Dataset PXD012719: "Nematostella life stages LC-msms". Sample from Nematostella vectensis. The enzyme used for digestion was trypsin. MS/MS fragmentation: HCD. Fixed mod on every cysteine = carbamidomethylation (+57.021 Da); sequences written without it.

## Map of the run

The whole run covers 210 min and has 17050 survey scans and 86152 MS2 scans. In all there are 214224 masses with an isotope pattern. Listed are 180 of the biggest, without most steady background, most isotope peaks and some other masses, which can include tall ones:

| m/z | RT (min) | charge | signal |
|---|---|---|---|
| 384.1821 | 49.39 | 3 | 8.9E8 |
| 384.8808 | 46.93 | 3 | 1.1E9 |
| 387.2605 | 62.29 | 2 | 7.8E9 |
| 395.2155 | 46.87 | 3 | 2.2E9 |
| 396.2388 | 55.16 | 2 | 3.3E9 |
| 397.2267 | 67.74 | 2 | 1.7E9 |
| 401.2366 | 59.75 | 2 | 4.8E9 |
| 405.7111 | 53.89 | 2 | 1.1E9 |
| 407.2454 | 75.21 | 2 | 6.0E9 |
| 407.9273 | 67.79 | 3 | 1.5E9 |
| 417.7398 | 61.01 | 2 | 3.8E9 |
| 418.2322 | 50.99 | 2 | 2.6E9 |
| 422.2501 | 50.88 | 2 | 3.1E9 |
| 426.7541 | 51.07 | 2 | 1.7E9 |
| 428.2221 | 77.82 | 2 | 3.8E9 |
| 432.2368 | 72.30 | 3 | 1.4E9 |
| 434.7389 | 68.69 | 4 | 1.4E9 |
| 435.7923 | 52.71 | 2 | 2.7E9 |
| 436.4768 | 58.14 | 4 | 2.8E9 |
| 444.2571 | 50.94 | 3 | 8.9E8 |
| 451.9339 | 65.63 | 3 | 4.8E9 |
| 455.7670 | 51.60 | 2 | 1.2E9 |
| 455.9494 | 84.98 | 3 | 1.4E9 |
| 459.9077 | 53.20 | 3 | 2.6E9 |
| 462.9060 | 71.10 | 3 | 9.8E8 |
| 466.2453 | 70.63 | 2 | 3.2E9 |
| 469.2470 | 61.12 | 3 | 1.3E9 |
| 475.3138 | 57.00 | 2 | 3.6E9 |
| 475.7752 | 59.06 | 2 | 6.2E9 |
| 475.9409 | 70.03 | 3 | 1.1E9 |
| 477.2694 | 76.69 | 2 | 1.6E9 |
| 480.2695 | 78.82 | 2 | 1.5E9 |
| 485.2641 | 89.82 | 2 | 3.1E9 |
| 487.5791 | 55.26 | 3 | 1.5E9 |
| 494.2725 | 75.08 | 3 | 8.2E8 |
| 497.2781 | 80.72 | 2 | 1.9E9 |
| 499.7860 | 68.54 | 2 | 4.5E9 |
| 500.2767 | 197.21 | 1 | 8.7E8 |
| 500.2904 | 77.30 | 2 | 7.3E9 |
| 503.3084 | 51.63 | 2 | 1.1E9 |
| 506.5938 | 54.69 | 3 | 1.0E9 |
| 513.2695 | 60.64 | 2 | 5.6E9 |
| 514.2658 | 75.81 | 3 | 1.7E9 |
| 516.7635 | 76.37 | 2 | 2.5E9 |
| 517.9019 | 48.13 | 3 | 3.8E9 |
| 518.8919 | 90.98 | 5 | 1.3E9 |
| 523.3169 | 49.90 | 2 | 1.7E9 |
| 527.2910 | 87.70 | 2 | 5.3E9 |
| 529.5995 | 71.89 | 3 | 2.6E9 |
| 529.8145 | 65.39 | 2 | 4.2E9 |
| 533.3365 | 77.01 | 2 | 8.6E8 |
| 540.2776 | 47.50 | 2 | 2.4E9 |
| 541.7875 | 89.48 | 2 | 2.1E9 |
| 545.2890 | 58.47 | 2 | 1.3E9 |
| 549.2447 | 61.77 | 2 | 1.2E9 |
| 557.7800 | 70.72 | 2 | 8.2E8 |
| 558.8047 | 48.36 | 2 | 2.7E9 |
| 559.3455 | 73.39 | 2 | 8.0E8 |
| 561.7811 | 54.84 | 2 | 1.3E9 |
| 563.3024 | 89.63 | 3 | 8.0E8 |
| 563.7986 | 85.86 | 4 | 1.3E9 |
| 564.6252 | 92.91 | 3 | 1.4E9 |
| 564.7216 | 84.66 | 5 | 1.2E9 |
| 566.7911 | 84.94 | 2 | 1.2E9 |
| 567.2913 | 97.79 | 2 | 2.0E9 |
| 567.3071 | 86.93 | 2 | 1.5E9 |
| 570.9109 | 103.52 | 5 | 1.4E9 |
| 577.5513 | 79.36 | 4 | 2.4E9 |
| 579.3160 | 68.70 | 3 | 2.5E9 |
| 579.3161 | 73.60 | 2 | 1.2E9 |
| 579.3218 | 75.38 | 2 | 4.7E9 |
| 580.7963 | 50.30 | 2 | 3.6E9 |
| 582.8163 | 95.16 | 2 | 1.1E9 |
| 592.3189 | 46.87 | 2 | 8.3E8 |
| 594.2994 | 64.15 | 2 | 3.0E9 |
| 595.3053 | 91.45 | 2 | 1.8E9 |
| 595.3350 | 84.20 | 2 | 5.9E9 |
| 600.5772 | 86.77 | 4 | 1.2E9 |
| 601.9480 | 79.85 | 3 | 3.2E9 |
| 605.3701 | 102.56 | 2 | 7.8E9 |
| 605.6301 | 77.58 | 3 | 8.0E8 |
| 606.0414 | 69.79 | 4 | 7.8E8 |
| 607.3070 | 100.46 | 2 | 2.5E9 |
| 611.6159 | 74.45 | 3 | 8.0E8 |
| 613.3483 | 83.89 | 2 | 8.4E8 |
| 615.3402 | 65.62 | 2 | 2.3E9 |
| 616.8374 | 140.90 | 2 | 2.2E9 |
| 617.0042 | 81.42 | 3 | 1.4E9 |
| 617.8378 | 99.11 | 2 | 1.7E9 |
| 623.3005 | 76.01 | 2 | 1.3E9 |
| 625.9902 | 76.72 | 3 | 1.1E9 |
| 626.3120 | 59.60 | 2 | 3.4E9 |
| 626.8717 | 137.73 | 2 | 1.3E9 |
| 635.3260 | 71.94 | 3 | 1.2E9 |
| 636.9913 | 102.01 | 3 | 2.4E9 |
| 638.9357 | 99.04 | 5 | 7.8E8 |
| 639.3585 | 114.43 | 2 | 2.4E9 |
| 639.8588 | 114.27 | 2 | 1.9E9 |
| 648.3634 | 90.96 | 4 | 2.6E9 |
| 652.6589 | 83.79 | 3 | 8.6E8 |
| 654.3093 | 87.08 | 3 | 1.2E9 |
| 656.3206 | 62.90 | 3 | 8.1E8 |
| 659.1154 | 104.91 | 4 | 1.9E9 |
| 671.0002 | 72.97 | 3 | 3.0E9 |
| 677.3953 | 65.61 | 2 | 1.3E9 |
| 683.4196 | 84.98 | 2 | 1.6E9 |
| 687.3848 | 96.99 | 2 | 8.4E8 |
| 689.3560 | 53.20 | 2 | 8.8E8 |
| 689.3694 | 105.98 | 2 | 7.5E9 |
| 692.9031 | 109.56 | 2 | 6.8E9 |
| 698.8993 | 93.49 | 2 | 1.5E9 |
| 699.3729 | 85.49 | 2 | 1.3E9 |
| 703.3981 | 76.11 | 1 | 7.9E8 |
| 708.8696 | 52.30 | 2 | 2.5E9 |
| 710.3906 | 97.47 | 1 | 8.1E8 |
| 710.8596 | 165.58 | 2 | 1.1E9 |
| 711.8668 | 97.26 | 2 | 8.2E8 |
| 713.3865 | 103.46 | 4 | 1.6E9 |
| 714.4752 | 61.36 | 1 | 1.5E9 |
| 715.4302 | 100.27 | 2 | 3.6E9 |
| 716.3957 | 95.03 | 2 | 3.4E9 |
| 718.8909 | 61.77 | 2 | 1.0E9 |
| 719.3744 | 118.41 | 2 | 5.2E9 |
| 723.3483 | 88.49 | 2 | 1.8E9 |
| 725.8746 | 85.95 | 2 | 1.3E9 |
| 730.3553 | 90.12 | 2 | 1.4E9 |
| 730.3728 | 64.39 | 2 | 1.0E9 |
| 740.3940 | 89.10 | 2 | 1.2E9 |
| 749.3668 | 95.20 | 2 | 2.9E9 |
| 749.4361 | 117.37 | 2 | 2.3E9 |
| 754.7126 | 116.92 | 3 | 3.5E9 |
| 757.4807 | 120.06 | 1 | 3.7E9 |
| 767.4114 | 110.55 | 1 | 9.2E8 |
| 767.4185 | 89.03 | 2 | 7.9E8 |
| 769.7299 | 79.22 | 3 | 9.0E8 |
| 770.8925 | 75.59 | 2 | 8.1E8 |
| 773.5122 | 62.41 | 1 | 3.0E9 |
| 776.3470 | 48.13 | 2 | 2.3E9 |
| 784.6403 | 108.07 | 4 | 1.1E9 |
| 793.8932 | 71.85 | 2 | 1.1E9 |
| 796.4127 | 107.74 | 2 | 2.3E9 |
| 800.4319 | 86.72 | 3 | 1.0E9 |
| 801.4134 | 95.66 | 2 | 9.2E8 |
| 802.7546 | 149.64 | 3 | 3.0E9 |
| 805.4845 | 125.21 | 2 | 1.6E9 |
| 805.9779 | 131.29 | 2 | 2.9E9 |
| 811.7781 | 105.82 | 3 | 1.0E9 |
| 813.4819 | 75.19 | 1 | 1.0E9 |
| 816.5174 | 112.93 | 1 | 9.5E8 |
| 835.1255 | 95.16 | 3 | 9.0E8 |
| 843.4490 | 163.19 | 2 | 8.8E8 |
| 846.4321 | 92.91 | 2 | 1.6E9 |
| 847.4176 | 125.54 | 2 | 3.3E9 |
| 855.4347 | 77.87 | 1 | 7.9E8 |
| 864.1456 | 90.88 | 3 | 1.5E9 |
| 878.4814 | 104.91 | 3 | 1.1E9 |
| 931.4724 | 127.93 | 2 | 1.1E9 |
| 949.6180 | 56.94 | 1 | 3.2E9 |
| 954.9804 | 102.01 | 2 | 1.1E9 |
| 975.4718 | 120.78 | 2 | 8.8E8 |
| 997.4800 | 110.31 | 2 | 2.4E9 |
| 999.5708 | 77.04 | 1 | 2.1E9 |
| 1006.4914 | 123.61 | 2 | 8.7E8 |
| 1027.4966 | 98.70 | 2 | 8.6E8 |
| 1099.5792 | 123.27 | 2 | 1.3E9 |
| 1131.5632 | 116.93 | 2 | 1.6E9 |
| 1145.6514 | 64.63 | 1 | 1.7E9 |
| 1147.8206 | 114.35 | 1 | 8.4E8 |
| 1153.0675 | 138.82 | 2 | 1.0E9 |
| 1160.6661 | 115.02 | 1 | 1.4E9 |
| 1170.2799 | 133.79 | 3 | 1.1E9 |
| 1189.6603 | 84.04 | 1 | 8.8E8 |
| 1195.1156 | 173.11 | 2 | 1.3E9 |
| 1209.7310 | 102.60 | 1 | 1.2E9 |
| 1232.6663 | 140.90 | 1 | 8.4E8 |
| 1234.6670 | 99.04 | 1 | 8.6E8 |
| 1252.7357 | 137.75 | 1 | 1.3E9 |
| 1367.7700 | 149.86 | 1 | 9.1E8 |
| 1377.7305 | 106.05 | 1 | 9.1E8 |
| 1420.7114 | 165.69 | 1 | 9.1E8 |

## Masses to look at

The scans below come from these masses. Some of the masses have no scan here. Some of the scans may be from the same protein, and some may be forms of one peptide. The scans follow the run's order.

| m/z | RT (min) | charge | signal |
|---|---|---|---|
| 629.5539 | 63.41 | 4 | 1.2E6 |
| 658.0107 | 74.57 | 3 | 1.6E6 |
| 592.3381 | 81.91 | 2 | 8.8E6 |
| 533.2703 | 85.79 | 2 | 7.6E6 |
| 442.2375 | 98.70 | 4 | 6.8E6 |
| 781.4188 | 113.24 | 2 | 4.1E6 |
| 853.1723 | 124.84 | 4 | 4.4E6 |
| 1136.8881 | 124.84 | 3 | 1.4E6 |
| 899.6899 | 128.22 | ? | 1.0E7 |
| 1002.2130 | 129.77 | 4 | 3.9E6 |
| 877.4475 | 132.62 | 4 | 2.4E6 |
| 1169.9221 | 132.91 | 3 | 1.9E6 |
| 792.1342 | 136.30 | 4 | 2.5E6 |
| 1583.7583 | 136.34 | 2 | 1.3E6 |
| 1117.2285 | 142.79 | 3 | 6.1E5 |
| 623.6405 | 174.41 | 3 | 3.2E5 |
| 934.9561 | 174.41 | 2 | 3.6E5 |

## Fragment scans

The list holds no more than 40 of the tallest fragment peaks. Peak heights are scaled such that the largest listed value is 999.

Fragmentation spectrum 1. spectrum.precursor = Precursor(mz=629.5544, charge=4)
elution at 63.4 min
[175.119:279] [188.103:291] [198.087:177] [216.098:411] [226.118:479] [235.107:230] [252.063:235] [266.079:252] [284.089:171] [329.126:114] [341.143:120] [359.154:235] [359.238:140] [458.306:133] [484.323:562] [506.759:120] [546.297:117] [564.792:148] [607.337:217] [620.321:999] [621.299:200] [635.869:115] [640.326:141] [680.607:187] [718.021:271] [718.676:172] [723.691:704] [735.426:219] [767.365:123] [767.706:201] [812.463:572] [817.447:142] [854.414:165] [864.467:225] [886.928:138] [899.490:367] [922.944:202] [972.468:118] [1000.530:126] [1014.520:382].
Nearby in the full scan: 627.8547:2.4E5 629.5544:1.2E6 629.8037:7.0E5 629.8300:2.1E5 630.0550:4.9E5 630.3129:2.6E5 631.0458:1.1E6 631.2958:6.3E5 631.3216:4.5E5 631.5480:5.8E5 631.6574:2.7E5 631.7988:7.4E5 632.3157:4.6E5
ID: NTMPQVHDQGQGMNLENHPVIR
Confidence: 0.99
From: Cleavage stimulation factor 50 kDa subunit (NEMVEDRAFT_v1g174858, A7SVS3)
Fragment ions: 175.119 -> y1; 188.103 -> a2; 198.087 -> b2-H2O; 216.098 -> b2; 329.126 -> b3-H2O; 484.323 -> y4; 546.297 -> y9++; 640.326 -> y11++; 723.691 -> y19+++; 735.426 -> y6; 767.365 -> y20+++; 767.706 -> y20+++ isotope; 854.414 -> y15++; 864.467 -> y7; 922.944 -> y16++; 972.468 -> y17++

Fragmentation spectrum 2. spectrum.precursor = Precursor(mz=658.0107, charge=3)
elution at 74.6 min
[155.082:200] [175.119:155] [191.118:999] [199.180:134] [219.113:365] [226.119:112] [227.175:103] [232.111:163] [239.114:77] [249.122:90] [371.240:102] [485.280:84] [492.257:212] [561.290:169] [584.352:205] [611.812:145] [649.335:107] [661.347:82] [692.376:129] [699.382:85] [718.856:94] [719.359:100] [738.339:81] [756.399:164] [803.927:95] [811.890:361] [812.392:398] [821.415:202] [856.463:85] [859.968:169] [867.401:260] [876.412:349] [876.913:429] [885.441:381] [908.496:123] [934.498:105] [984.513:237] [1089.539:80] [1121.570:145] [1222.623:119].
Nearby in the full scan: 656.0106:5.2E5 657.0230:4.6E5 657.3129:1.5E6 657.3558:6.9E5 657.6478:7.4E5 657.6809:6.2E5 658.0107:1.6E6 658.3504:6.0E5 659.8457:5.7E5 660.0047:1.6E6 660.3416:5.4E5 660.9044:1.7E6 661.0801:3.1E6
ID: GLGHTGGTLDKLESIPGYR selected as M+1
Confidence: 0.90
From: Thymidine phosphorylase (NEMVEDRAFT_v1g241446, A7RXX2)
Fragment ions: 175.119 -> y1; 492.257 -> y4; 692.376 -> y6; 803.927 -> y15++; 821.415 -> y7; 934.498 -> y8

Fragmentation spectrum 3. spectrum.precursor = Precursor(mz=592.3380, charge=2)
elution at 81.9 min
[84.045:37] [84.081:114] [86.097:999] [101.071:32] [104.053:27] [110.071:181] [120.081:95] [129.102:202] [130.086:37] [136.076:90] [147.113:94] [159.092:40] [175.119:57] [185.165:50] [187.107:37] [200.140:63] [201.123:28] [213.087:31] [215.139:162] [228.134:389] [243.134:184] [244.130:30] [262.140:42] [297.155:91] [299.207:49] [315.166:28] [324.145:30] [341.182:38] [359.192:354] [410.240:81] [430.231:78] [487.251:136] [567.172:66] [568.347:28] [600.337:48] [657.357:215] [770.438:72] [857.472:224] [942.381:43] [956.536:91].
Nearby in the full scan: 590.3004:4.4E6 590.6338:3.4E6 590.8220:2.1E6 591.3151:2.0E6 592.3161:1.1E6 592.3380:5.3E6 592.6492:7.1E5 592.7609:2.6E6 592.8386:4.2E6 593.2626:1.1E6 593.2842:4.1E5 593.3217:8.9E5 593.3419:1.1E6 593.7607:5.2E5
ID: GGIVSLGIGAPDK
Confidence: 0.99
From: Aminotransferase class I/classII large domain-containing protein (NEMVEDRAFT_v1g171781, A7SL40)
Fragment ions: 84.081 -> immonium K-NH3; 86.097 -> immonium L/I; 129.102 -> y1-H2O; 130.086 -> y1-NH3; 147.113 -> y1; 187.107 -> VS internal; 200.140 -> a3; 201.123 -> SL internal; 213.087 -> PD internal; 228.134 -> b3; 244.130 -> y2-H2O; 262.140 -> y2; 341.182 -> y3-H2O; 359.192 -> y3; 430.231 -> y4; 487.251 -> y5; 600.337 -> y6; 657.357 -> y7; 770.438 -> y8; 857.472 -> y9; 956.536 -> y10

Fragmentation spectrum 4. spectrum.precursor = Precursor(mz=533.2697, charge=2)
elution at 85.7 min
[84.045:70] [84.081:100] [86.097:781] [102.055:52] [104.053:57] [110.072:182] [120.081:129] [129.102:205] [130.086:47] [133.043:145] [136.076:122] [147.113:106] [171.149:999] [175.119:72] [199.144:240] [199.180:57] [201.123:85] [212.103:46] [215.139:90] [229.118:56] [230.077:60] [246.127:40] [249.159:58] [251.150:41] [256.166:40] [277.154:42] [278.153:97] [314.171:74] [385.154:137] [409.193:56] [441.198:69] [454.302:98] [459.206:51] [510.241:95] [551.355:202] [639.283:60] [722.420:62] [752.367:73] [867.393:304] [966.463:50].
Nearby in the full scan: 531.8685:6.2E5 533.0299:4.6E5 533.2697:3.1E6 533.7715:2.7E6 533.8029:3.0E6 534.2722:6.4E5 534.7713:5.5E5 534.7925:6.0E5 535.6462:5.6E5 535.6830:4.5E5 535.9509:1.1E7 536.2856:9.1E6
ID: VVDLETMMK
Confidence: 0.99
From: Phospholipase B-like (NEMVEDRAFT_v1g167825, A7S8R6)
Fragment ions: 84.045 -> immonium E-H2O; 84.081 -> immonium K-NH3; 86.097 -> immonium L/I; 102.055 -> immonium E; 104.053 -> immonium M; 129.102 -> y1-H2O; 130.086 -> y1-NH3; 147.113 -> y1; 171.149 -> a2; 199.144 -> b2; 201.123 -> DL-CO internal; 229.118 -> DL internal; 278.153 -> y2; 314.171 -> b3; 409.193 -> y3; 459.206 -> DLET internal; 510.241 -> y4; 639.283 -> y5; 752.367 -> y6; 867.393 -> y7; 966.463 -> y8

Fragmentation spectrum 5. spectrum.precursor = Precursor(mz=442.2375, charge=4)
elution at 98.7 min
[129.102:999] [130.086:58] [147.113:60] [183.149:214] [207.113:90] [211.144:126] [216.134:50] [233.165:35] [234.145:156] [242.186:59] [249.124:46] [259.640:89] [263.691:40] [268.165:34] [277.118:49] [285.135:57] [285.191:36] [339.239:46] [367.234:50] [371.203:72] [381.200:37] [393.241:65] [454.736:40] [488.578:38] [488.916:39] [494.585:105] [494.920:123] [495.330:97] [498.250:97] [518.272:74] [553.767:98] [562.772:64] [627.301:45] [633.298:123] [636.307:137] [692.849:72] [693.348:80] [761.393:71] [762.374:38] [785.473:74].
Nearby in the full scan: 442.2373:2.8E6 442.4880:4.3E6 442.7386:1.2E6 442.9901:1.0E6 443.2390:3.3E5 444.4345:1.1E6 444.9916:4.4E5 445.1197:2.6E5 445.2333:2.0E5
ID: [Carbamyl]-LKPLFESFKDFHSK
Confidence: 0.80
From: alanine transaminase (NEMVEDRAFT_v1g236165, A7T0S1), if the peptide is right
Fragment ions: 129.102 -> a1; 130.086 -> y1-NH3; 147.113 -> y1; 183.149 -> PL-CO internal; 211.144 -> PL internal; 216.134 -> y2-H2O; 234.145 -> y2; 249.124 -> FE-CO internal; 259.640 -> y4++; 268.165 -> b2-NH3; 277.118 -> FE internal; 285.135 -> FH internal; 285.191 -> b2; 339.239 -> KPL internal; 371.203 -> y3; 381.200 -> y6++; 454.736 -> y7++; 494.585 -> y12+++; 494.920 -> y12+++ isotope; 495.330 -> b4; 498.250 -> y8++; 518.272 -> y4; 553.767 -> y9-H2O++; 562.772 -> y9++; 627.301 -> y10-H2O++; 633.298 -> y5; 636.307 -> y10++; 692.849 -> y11++; 693.348 -> y11++ isotope; 761.393 -> y6

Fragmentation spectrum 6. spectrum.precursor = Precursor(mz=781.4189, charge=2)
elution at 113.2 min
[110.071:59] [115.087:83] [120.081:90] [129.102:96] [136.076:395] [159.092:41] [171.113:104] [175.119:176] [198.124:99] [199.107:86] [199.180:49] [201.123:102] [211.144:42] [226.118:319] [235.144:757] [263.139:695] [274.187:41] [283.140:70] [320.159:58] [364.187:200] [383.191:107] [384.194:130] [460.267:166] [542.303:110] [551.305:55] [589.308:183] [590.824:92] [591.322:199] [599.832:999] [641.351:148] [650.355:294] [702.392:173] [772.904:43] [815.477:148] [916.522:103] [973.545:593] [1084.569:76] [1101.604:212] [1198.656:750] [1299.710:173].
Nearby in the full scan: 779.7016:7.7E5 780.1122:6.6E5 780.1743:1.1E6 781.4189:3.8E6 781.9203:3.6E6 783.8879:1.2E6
ID: YVTPQGTLLEWVR
Confidence: 0.99
From: Phospholipase B-like (NEMVEDRAFT_v1g167825, A7S8R6)
Fragment ions: 136.076 -> immonium Y; 159.092 -> immonium W; 171.113 -> TP-CO internal; 175.119 -> y1; 198.124 -> PQ-CO internal; 199.107 -> TP internal; 201.123 -> VT internal; 226.118 -> PQ internal; 235.144 -> a2; 263.139 -> b2; 274.187 -> y2; 283.140 -> PQG internal; 364.187 -> b3; 460.267 -> y3; 542.303 -> y9-H2O++; 551.305 -> y9++; 590.824 -> y10-H2O++; 591.322 -> y10-NH3++; 599.832 -> y10++; 641.351 -> y11-H2O++; 650.355 -> y11++; 702.392 -> y5; 772.904 -> prec-NH3++; 815.477 -> y6; 916.522 -> y7; 1084.569 -> b10-H2O; 1101.604 -> y9; 1198.656 -> y10; 1299.710 -> y11

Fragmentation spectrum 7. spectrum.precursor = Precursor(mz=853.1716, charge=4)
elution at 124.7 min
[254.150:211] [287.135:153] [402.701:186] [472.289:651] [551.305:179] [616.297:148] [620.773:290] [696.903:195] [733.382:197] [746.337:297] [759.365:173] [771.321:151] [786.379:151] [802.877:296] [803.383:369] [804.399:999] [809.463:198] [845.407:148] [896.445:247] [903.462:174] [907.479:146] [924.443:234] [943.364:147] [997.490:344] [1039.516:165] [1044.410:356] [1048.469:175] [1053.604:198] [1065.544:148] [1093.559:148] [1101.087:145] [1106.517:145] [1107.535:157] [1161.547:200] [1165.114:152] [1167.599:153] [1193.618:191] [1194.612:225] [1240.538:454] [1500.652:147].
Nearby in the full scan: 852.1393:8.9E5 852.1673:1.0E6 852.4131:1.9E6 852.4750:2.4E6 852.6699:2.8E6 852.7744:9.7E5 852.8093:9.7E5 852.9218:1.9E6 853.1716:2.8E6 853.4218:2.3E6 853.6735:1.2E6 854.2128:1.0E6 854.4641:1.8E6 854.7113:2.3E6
ID: SRGLHPDSFYAMELLEQTGLCVVPGNGFGQK selected as M+2
Confidence: 0.90
From: alanine transaminase (NEMVEDRAFT_v1g236165, A7T0S1)
Fragment ions: 254.150 -> VPG internal; 287.135 -> QTG internal; 402.701 -> y8++; 551.305 -> b5; 616.297 -> b11++; 746.337 -> b13++; 802.877 -> b14++; 803.383 -> b14++ isotope; 804.399 -> y8; 903.462 -> y9; 997.490 -> b9; 1107.535 -> y30+++

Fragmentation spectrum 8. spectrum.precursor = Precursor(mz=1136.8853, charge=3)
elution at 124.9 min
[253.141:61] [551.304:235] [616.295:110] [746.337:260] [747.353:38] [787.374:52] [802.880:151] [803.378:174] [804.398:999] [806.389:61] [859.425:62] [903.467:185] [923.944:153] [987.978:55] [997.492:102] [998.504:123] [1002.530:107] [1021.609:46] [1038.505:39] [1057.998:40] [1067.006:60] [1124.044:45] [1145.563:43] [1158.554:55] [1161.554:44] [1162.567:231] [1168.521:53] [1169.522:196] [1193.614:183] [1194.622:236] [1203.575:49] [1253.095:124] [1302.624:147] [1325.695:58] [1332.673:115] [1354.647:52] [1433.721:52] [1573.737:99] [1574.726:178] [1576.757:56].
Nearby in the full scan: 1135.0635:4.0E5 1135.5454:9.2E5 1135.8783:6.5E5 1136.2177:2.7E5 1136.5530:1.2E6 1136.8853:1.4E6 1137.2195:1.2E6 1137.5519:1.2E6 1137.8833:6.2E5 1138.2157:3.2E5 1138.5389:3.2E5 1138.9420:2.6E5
ID: SRGLHPDSFYAMELLEQTGLCVVPGNGFGQK selected as M+1
Confidence: 0.90
From: alanine transaminase (NEMVEDRAFT_v1g236165, A7T0S1)
Fragment ions: 551.304 -> b5; 616.295 -> b11++; 746.337 -> b13++; 787.374 -> y8-NH3; 802.880 -> b14++; 803.378 -> b14++ isotope; 804.398 -> y8; 859.425 -> b15++; 903.467 -> y9; 923.944 -> b16++; 987.978 -> b17++; 997.492 -> b9; 998.504 -> b9 isotope; 1002.530 -> y10; 1038.505 -> b18++; 1057.998 -> b19-H2O++; 1067.006 -> b19++; 1162.567 -> y11; 1203.575 -> b21++; 1253.095 -> b22++; 1302.624 -> b23++; 1332.673 -> y13; 1433.721 -> y14; 1573.737 -> y29-H2O++

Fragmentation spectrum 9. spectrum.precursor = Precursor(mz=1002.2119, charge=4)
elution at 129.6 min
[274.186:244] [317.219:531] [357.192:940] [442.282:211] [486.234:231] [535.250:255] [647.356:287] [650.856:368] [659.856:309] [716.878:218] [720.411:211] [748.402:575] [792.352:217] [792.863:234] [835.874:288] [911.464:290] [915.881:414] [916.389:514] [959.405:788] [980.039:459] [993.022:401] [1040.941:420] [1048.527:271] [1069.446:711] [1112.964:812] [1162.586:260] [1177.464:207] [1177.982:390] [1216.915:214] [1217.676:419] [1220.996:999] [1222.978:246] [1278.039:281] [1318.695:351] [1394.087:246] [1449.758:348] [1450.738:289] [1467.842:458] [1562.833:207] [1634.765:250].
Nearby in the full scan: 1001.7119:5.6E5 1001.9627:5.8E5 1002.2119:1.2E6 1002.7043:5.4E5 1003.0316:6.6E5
ID: LGWIEGPTHLLTMLSESGYSCSGGCFNHYTGCIIGK selected as M+3
Confidence: 0.99
From: Aminotransferase class I/classII large domain-containing protein (NEMVEDRAFT_v1g171781, A7SL40)
Fragment ions: 317.219 -> y3; 357.192 -> b3; 486.234 -> GWIE internal; 647.356 -> y6; 650.856 -> b12-H2O++; 659.856 -> b12++; 748.402 -> y7; 792.352 -> y14++; 835.874 -> y15++; 911.464 -> y8; 915.881 -> y16++; 916.389 -> y16++ isotope; 959.405 -> y17++; 1040.941 -> y18++; 1048.527 -> y9; 1069.446 -> y19++; 1112.964 -> y20++; 1162.586 -> y10; 1177.464 -> y21++; 1217.676 -> b11; 1220.996 -> y22++; 1318.695 -> b12; 1449.758 -> b13; 1562.833 -> b14

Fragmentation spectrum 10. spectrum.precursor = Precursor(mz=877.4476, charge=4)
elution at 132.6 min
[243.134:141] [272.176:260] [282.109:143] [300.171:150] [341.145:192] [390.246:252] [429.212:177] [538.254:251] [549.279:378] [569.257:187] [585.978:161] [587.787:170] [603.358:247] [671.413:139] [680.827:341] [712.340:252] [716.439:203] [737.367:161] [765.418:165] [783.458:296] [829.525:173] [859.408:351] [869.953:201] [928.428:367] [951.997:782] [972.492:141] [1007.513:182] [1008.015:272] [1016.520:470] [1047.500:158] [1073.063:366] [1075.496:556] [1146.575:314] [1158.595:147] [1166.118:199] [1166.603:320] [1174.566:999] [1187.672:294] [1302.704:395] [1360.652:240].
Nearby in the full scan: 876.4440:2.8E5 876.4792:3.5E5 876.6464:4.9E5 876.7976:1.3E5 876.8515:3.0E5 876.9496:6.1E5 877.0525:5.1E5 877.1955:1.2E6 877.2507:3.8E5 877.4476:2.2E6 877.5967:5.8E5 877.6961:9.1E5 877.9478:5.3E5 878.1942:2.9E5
ID: YFRPSGGYFVWLEFPENIDTQELLNVSKR selected as M+2
Confidence: 0.99
From: Aminotransferase class I/classII large domain-containing protein (NEMVEDRAFT_v1g171781, A7SL40)
Fragment ions: 243.134 -> LE internal; 272.176 -> WL-CO internal; 300.171 -> WL internal; 341.145 -> PEN internal; 390.246 -> y3; 429.212 -> WLE internal; 538.254 -> b9++; 569.257 -> PENID internal; 585.978 -> y15+++; 587.787 -> b10++; 603.358 -> y5; 680.827 -> b11++; 716.439 -> y6; 737.367 -> b12++; 765.418 -> y13++; 829.525 -> y7; 869.953 -> y15-NH3++; 928.428 -> b8; 951.997 -> y16++; 1007.513 -> y17-H2O++; 1008.015 -> y17-NH3++; 1016.520 -> y17++; 1047.500 -> a9; 1073.063 -> y18++; 1075.496 -> b9; 1146.575 -> a10; 1166.118 -> y19++; 1174.566 -> b10; 1187.672 -> y10; 1302.704 -> y11; 1360.652 -> b11

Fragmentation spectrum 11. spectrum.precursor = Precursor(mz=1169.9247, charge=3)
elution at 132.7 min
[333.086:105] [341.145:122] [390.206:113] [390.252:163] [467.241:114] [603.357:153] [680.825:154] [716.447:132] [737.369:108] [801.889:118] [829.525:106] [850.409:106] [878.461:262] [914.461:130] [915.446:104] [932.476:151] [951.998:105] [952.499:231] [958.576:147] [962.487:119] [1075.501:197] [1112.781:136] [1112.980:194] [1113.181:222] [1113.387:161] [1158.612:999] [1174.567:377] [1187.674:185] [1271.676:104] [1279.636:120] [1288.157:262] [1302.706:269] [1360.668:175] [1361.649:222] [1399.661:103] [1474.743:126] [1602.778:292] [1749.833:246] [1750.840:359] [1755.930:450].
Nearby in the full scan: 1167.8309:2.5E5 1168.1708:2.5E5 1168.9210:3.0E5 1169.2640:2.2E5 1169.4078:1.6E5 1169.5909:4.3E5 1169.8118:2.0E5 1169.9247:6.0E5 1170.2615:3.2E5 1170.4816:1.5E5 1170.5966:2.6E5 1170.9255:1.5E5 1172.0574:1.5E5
ID: YFRPSGGYFVWLEFPENIDTQELLNVSKR selected as M+3
Confidence: 0.99
From: Aminotransferase class I/classII large domain-containing protein (NEMVEDRAFT_v1g171781, A7SL40)
Fragment ions: 341.145 -> PEN internal; 390.252 -> y3; 467.241 -> b3; 603.357 -> y5; 680.825 -> b11++; 716.447 -> y6; 737.369 -> b12++; 801.889 -> b13++; 829.525 -> y7; 878.461 -> y15++; 915.446 -> b15-NH3++; 951.998 -> y16++; 952.499 -> y16++ isotope; 958.576 -> y8; 1075.501 -> b9; 1174.567 -> b10; 1187.674 -> y10; 1302.706 -> y11; 1360.668 -> b11; 1602.778 -> b13; 1749.833 -> b14; 1750.840 -> b14 isotope; 1755.930 -> y15

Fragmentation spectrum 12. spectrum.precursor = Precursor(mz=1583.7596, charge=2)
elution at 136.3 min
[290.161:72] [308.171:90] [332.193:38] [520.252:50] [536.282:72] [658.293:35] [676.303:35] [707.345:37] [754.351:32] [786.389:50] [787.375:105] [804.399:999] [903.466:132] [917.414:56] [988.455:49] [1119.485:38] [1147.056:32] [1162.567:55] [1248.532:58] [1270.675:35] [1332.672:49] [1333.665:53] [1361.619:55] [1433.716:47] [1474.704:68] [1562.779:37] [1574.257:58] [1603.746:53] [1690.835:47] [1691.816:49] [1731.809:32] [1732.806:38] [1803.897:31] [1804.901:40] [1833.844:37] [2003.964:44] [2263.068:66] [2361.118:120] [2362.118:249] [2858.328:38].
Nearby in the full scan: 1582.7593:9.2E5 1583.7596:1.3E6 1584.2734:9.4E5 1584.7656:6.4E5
ID: GLHPDSFYAMELLEQ[Deamidated]TGLCVVPGNGFGQK selected as M+1
Confidence: 0.90
From: alanine transaminase (NEMVEDRAFT_v1g236165, A7T0S1)
Fragment ions: 290.161 -> b3-H2O; 308.171 -> b3; 332.193 -> y3; 520.252 -> b5; 536.282 -> y5; 707.345 -> y7; 754.351 -> b7; 787.375 -> y8-NH3; 804.399 -> y8; 903.466 -> y9; 917.414 -> b8; 988.455 -> b9; 1119.485 -> b10; 1162.567 -> y11; 1248.532 -> b11; 1332.672 -> y13; 1333.665 -> y13 isotope; 1361.619 -> b12; 1433.716 -> y14; 1474.704 -> b13; 1562.779 -> y15; 1574.257 -> prec-H2O++; 1603.746 -> b14; 1691.816 -> y16; 1732.806 -> b15; 1804.901 -> y17; 1833.844 -> b16; 2003.964 -> b18; 2263.068 -> b20; 2362.118 -> b21; 2858.328 -> y26

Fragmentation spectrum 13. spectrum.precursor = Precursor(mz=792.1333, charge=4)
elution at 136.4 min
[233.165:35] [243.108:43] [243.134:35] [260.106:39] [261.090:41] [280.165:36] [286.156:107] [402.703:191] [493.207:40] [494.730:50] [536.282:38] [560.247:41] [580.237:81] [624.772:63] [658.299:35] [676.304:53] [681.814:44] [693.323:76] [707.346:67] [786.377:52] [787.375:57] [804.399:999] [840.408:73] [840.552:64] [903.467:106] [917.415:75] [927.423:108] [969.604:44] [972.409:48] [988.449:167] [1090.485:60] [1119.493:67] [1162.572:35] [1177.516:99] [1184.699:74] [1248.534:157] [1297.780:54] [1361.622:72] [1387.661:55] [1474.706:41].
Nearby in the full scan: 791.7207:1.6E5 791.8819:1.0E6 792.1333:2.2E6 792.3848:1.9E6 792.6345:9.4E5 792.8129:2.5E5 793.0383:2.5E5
ID: GLHPDSFYAMELLEQTGLCVVPGNGFGQK selected as M+1
Confidence: 0.85
From: alanine transaminase (NEMVEDRAFT_v1g236165, A7T0S1)
Fragment ions: 243.134 -> EL internal; 260.106 -> CV internal; 261.090 -> ME internal; 402.703 -> y8++; 494.730 -> b9++; 536.282 -> y5; 560.247 -> b10++; 624.772 -> b11++; 707.346 -> y7; 787.375 -> prec-H2O++++; 804.399 -> y8; 903.467 -> y9; 917.415 -> b8; 988.449 -> b9; 1119.493 -> b10; 1162.572 -> y11; 1248.534 -> b11; 1361.622 -> b12; 1474.706 -> b13

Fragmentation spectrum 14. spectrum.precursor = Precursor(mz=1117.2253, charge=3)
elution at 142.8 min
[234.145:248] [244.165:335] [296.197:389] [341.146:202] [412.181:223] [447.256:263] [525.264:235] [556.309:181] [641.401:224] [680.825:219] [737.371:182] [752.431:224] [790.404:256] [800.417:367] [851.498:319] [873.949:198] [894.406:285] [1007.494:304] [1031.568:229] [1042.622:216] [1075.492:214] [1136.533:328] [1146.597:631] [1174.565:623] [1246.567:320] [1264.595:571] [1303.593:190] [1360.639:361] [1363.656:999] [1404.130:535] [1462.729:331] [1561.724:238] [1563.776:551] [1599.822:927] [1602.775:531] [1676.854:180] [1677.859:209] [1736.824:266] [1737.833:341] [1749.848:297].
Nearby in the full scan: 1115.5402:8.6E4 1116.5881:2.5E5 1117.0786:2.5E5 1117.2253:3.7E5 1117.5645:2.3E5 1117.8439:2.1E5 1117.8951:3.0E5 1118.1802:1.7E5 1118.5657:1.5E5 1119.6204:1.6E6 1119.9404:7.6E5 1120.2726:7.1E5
ID: YFRPSGGYFVWLEFPENIDTQELLNVSK selected as M+1
Confidence: 0.90
From: Aminotransferase class I/classII large domain-containing protein (NEMVEDRAFT_v1g171781, A7SL40)
Fragment ions: 234.145 -> y2; 341.146 -> PEN internal; 447.256 -> y4; 680.825 -> b11++; 737.371 -> b12++; 800.417 -> y14++; 873.949 -> y15++; 1031.568 -> y9; 1075.492 -> b9; 1146.597 -> y10; 1174.565 -> b10; 1360.639 -> b11; 1599.822 -> y14; 1602.775 -> b13; 1749.848 -> b14

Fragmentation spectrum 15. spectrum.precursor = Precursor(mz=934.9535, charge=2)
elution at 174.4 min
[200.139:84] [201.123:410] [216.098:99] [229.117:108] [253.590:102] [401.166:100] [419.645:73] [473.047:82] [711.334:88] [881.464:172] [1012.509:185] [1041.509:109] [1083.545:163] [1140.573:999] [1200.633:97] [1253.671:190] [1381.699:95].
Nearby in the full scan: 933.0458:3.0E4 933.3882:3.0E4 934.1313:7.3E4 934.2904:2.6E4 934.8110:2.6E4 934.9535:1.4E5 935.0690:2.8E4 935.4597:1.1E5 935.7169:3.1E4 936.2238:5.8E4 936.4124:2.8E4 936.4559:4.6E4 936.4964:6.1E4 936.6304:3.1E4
ID: DIGDSQIGAMLMAMFLR
Confidence: 0.99
From: Thymidine phosphorylase (NEMVEDRAFT_v1g241446, A7RXX2)
Fragment ions: 201.123 -> a2; 216.098 -> SQ internal; 229.117 -> b2; 401.166 -> b4; 711.334 -> b7-H2O; 881.464 -> y7; 1012.509 -> y8; 1083.545 -> y9; 1140.573 -> y10; 1253.671 -> y11; 1381.699 -> y12

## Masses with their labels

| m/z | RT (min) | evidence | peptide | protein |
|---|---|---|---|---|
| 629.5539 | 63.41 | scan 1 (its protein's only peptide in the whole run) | NTMPQVHDQGQGMNLENHPVIR | Cleavage stimulation factor 50 kDa subunit (A7SVS3) (rests on one peptide) |
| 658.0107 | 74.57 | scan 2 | GLGHTGGTLDKLESIPGYR selected as M+1 | Thymidine phosphorylase (A7RXX2) |
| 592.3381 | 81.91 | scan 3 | GGIVSLGIGAPDK | Aminotransferase class I/classII large domain-containing protein (A7SL40) |
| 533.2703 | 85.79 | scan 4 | VVDLETMMK | Phospholipase B-like (A7S8R6) |
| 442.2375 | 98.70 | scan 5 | [Carbamyl]-LKPLFESFKDFHSK (uncertain) | alanine transaminase (A7T0S1), if the peptide is right |
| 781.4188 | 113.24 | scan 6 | YVTPQGTLLEWVR | Phospholipase B-like (A7S8R6) |
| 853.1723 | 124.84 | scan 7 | SRGLHPDSFYAMELLEQTGLCVVPGNGFGQK selected as M+2 | alanine transaminase (A7T0S1) |
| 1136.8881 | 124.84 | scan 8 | SRGLHPDSFYAMELLEQTGLCVVPGNGFGQK selected as M+1 | alanine transaminase (A7T0S1) |
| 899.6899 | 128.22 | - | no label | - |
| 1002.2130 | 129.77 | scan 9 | LGWIEGPTHLLTMLSESGYSCSGGCFNHYTGCIIGK selected as M+3 | Aminotransferase class I/classII large domain-containing protein (A7SL40) |
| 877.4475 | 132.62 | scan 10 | YFRPSGGYFVWLEFPENIDTQELLNVSKR selected as M+2 | Aminotransferase class I/classII large domain-containing protein (A7SL40) |
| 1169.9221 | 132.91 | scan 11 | YFRPSGGYFVWLEFPENIDTQELLNVSKR selected as M+3 | Aminotransferase class I/classII large domain-containing protein (A7SL40) |
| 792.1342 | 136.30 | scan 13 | GLHPDSFYAMELLEQTGLCVVPGNGFGQK selected as M+1 | alanine transaminase (A7T0S1) |
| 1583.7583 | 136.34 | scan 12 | GLHPDSFYAMELLEQ[Deamidated]TGLCVVPGNGFGQK selected as M+1 | alanine transaminase (A7T0S1) |
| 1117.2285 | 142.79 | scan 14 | YFRPSGGYFVWLEFPENIDTQELLNVSK selected as M+1 | Aminotransferase class I/classII large domain-containing protein (A7SL40) |
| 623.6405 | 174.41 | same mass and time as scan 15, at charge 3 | DIGDSQIGAMLMAMFLR | Thymidine phosphorylase (A7RXX2) |
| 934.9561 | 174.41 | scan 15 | DIGDSQIGAMLMAMFLR | Thymidine phosphorylase (A7RXX2) |

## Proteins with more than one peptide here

- Scans 2 and 15: 2 peptides of Thymidine phosphorylase (NEMVEDRAFT_v1g241446, A7RXX2). These scans cover residues 35-51 and 117-135 of its 463 residues.
- Scans 3, 9, 10, 11 and 14: 4 peptides of Aminotransferase class I/classII large domain-containing protein (NEMVEDRAFT_v1g171781, A7SL40). These scans cover residues 14-26, 255-290 and 328-356 of its 407 residues.
- Scans 4 and 6: 2 peptides of Phospholipase B-like (NEMVEDRAFT_v1g167825, A7S8R6). These scans cover residues 265-277 and 397-405 of its 511 residues.
- Scans 7, 8, 12 and 13: 2 peptides of alanine transaminase (NEMVEDRAFT_v1g236165, A7T0S1). These scans cover residues 429-459 of its 496 residues. Scan 5 may belong here too.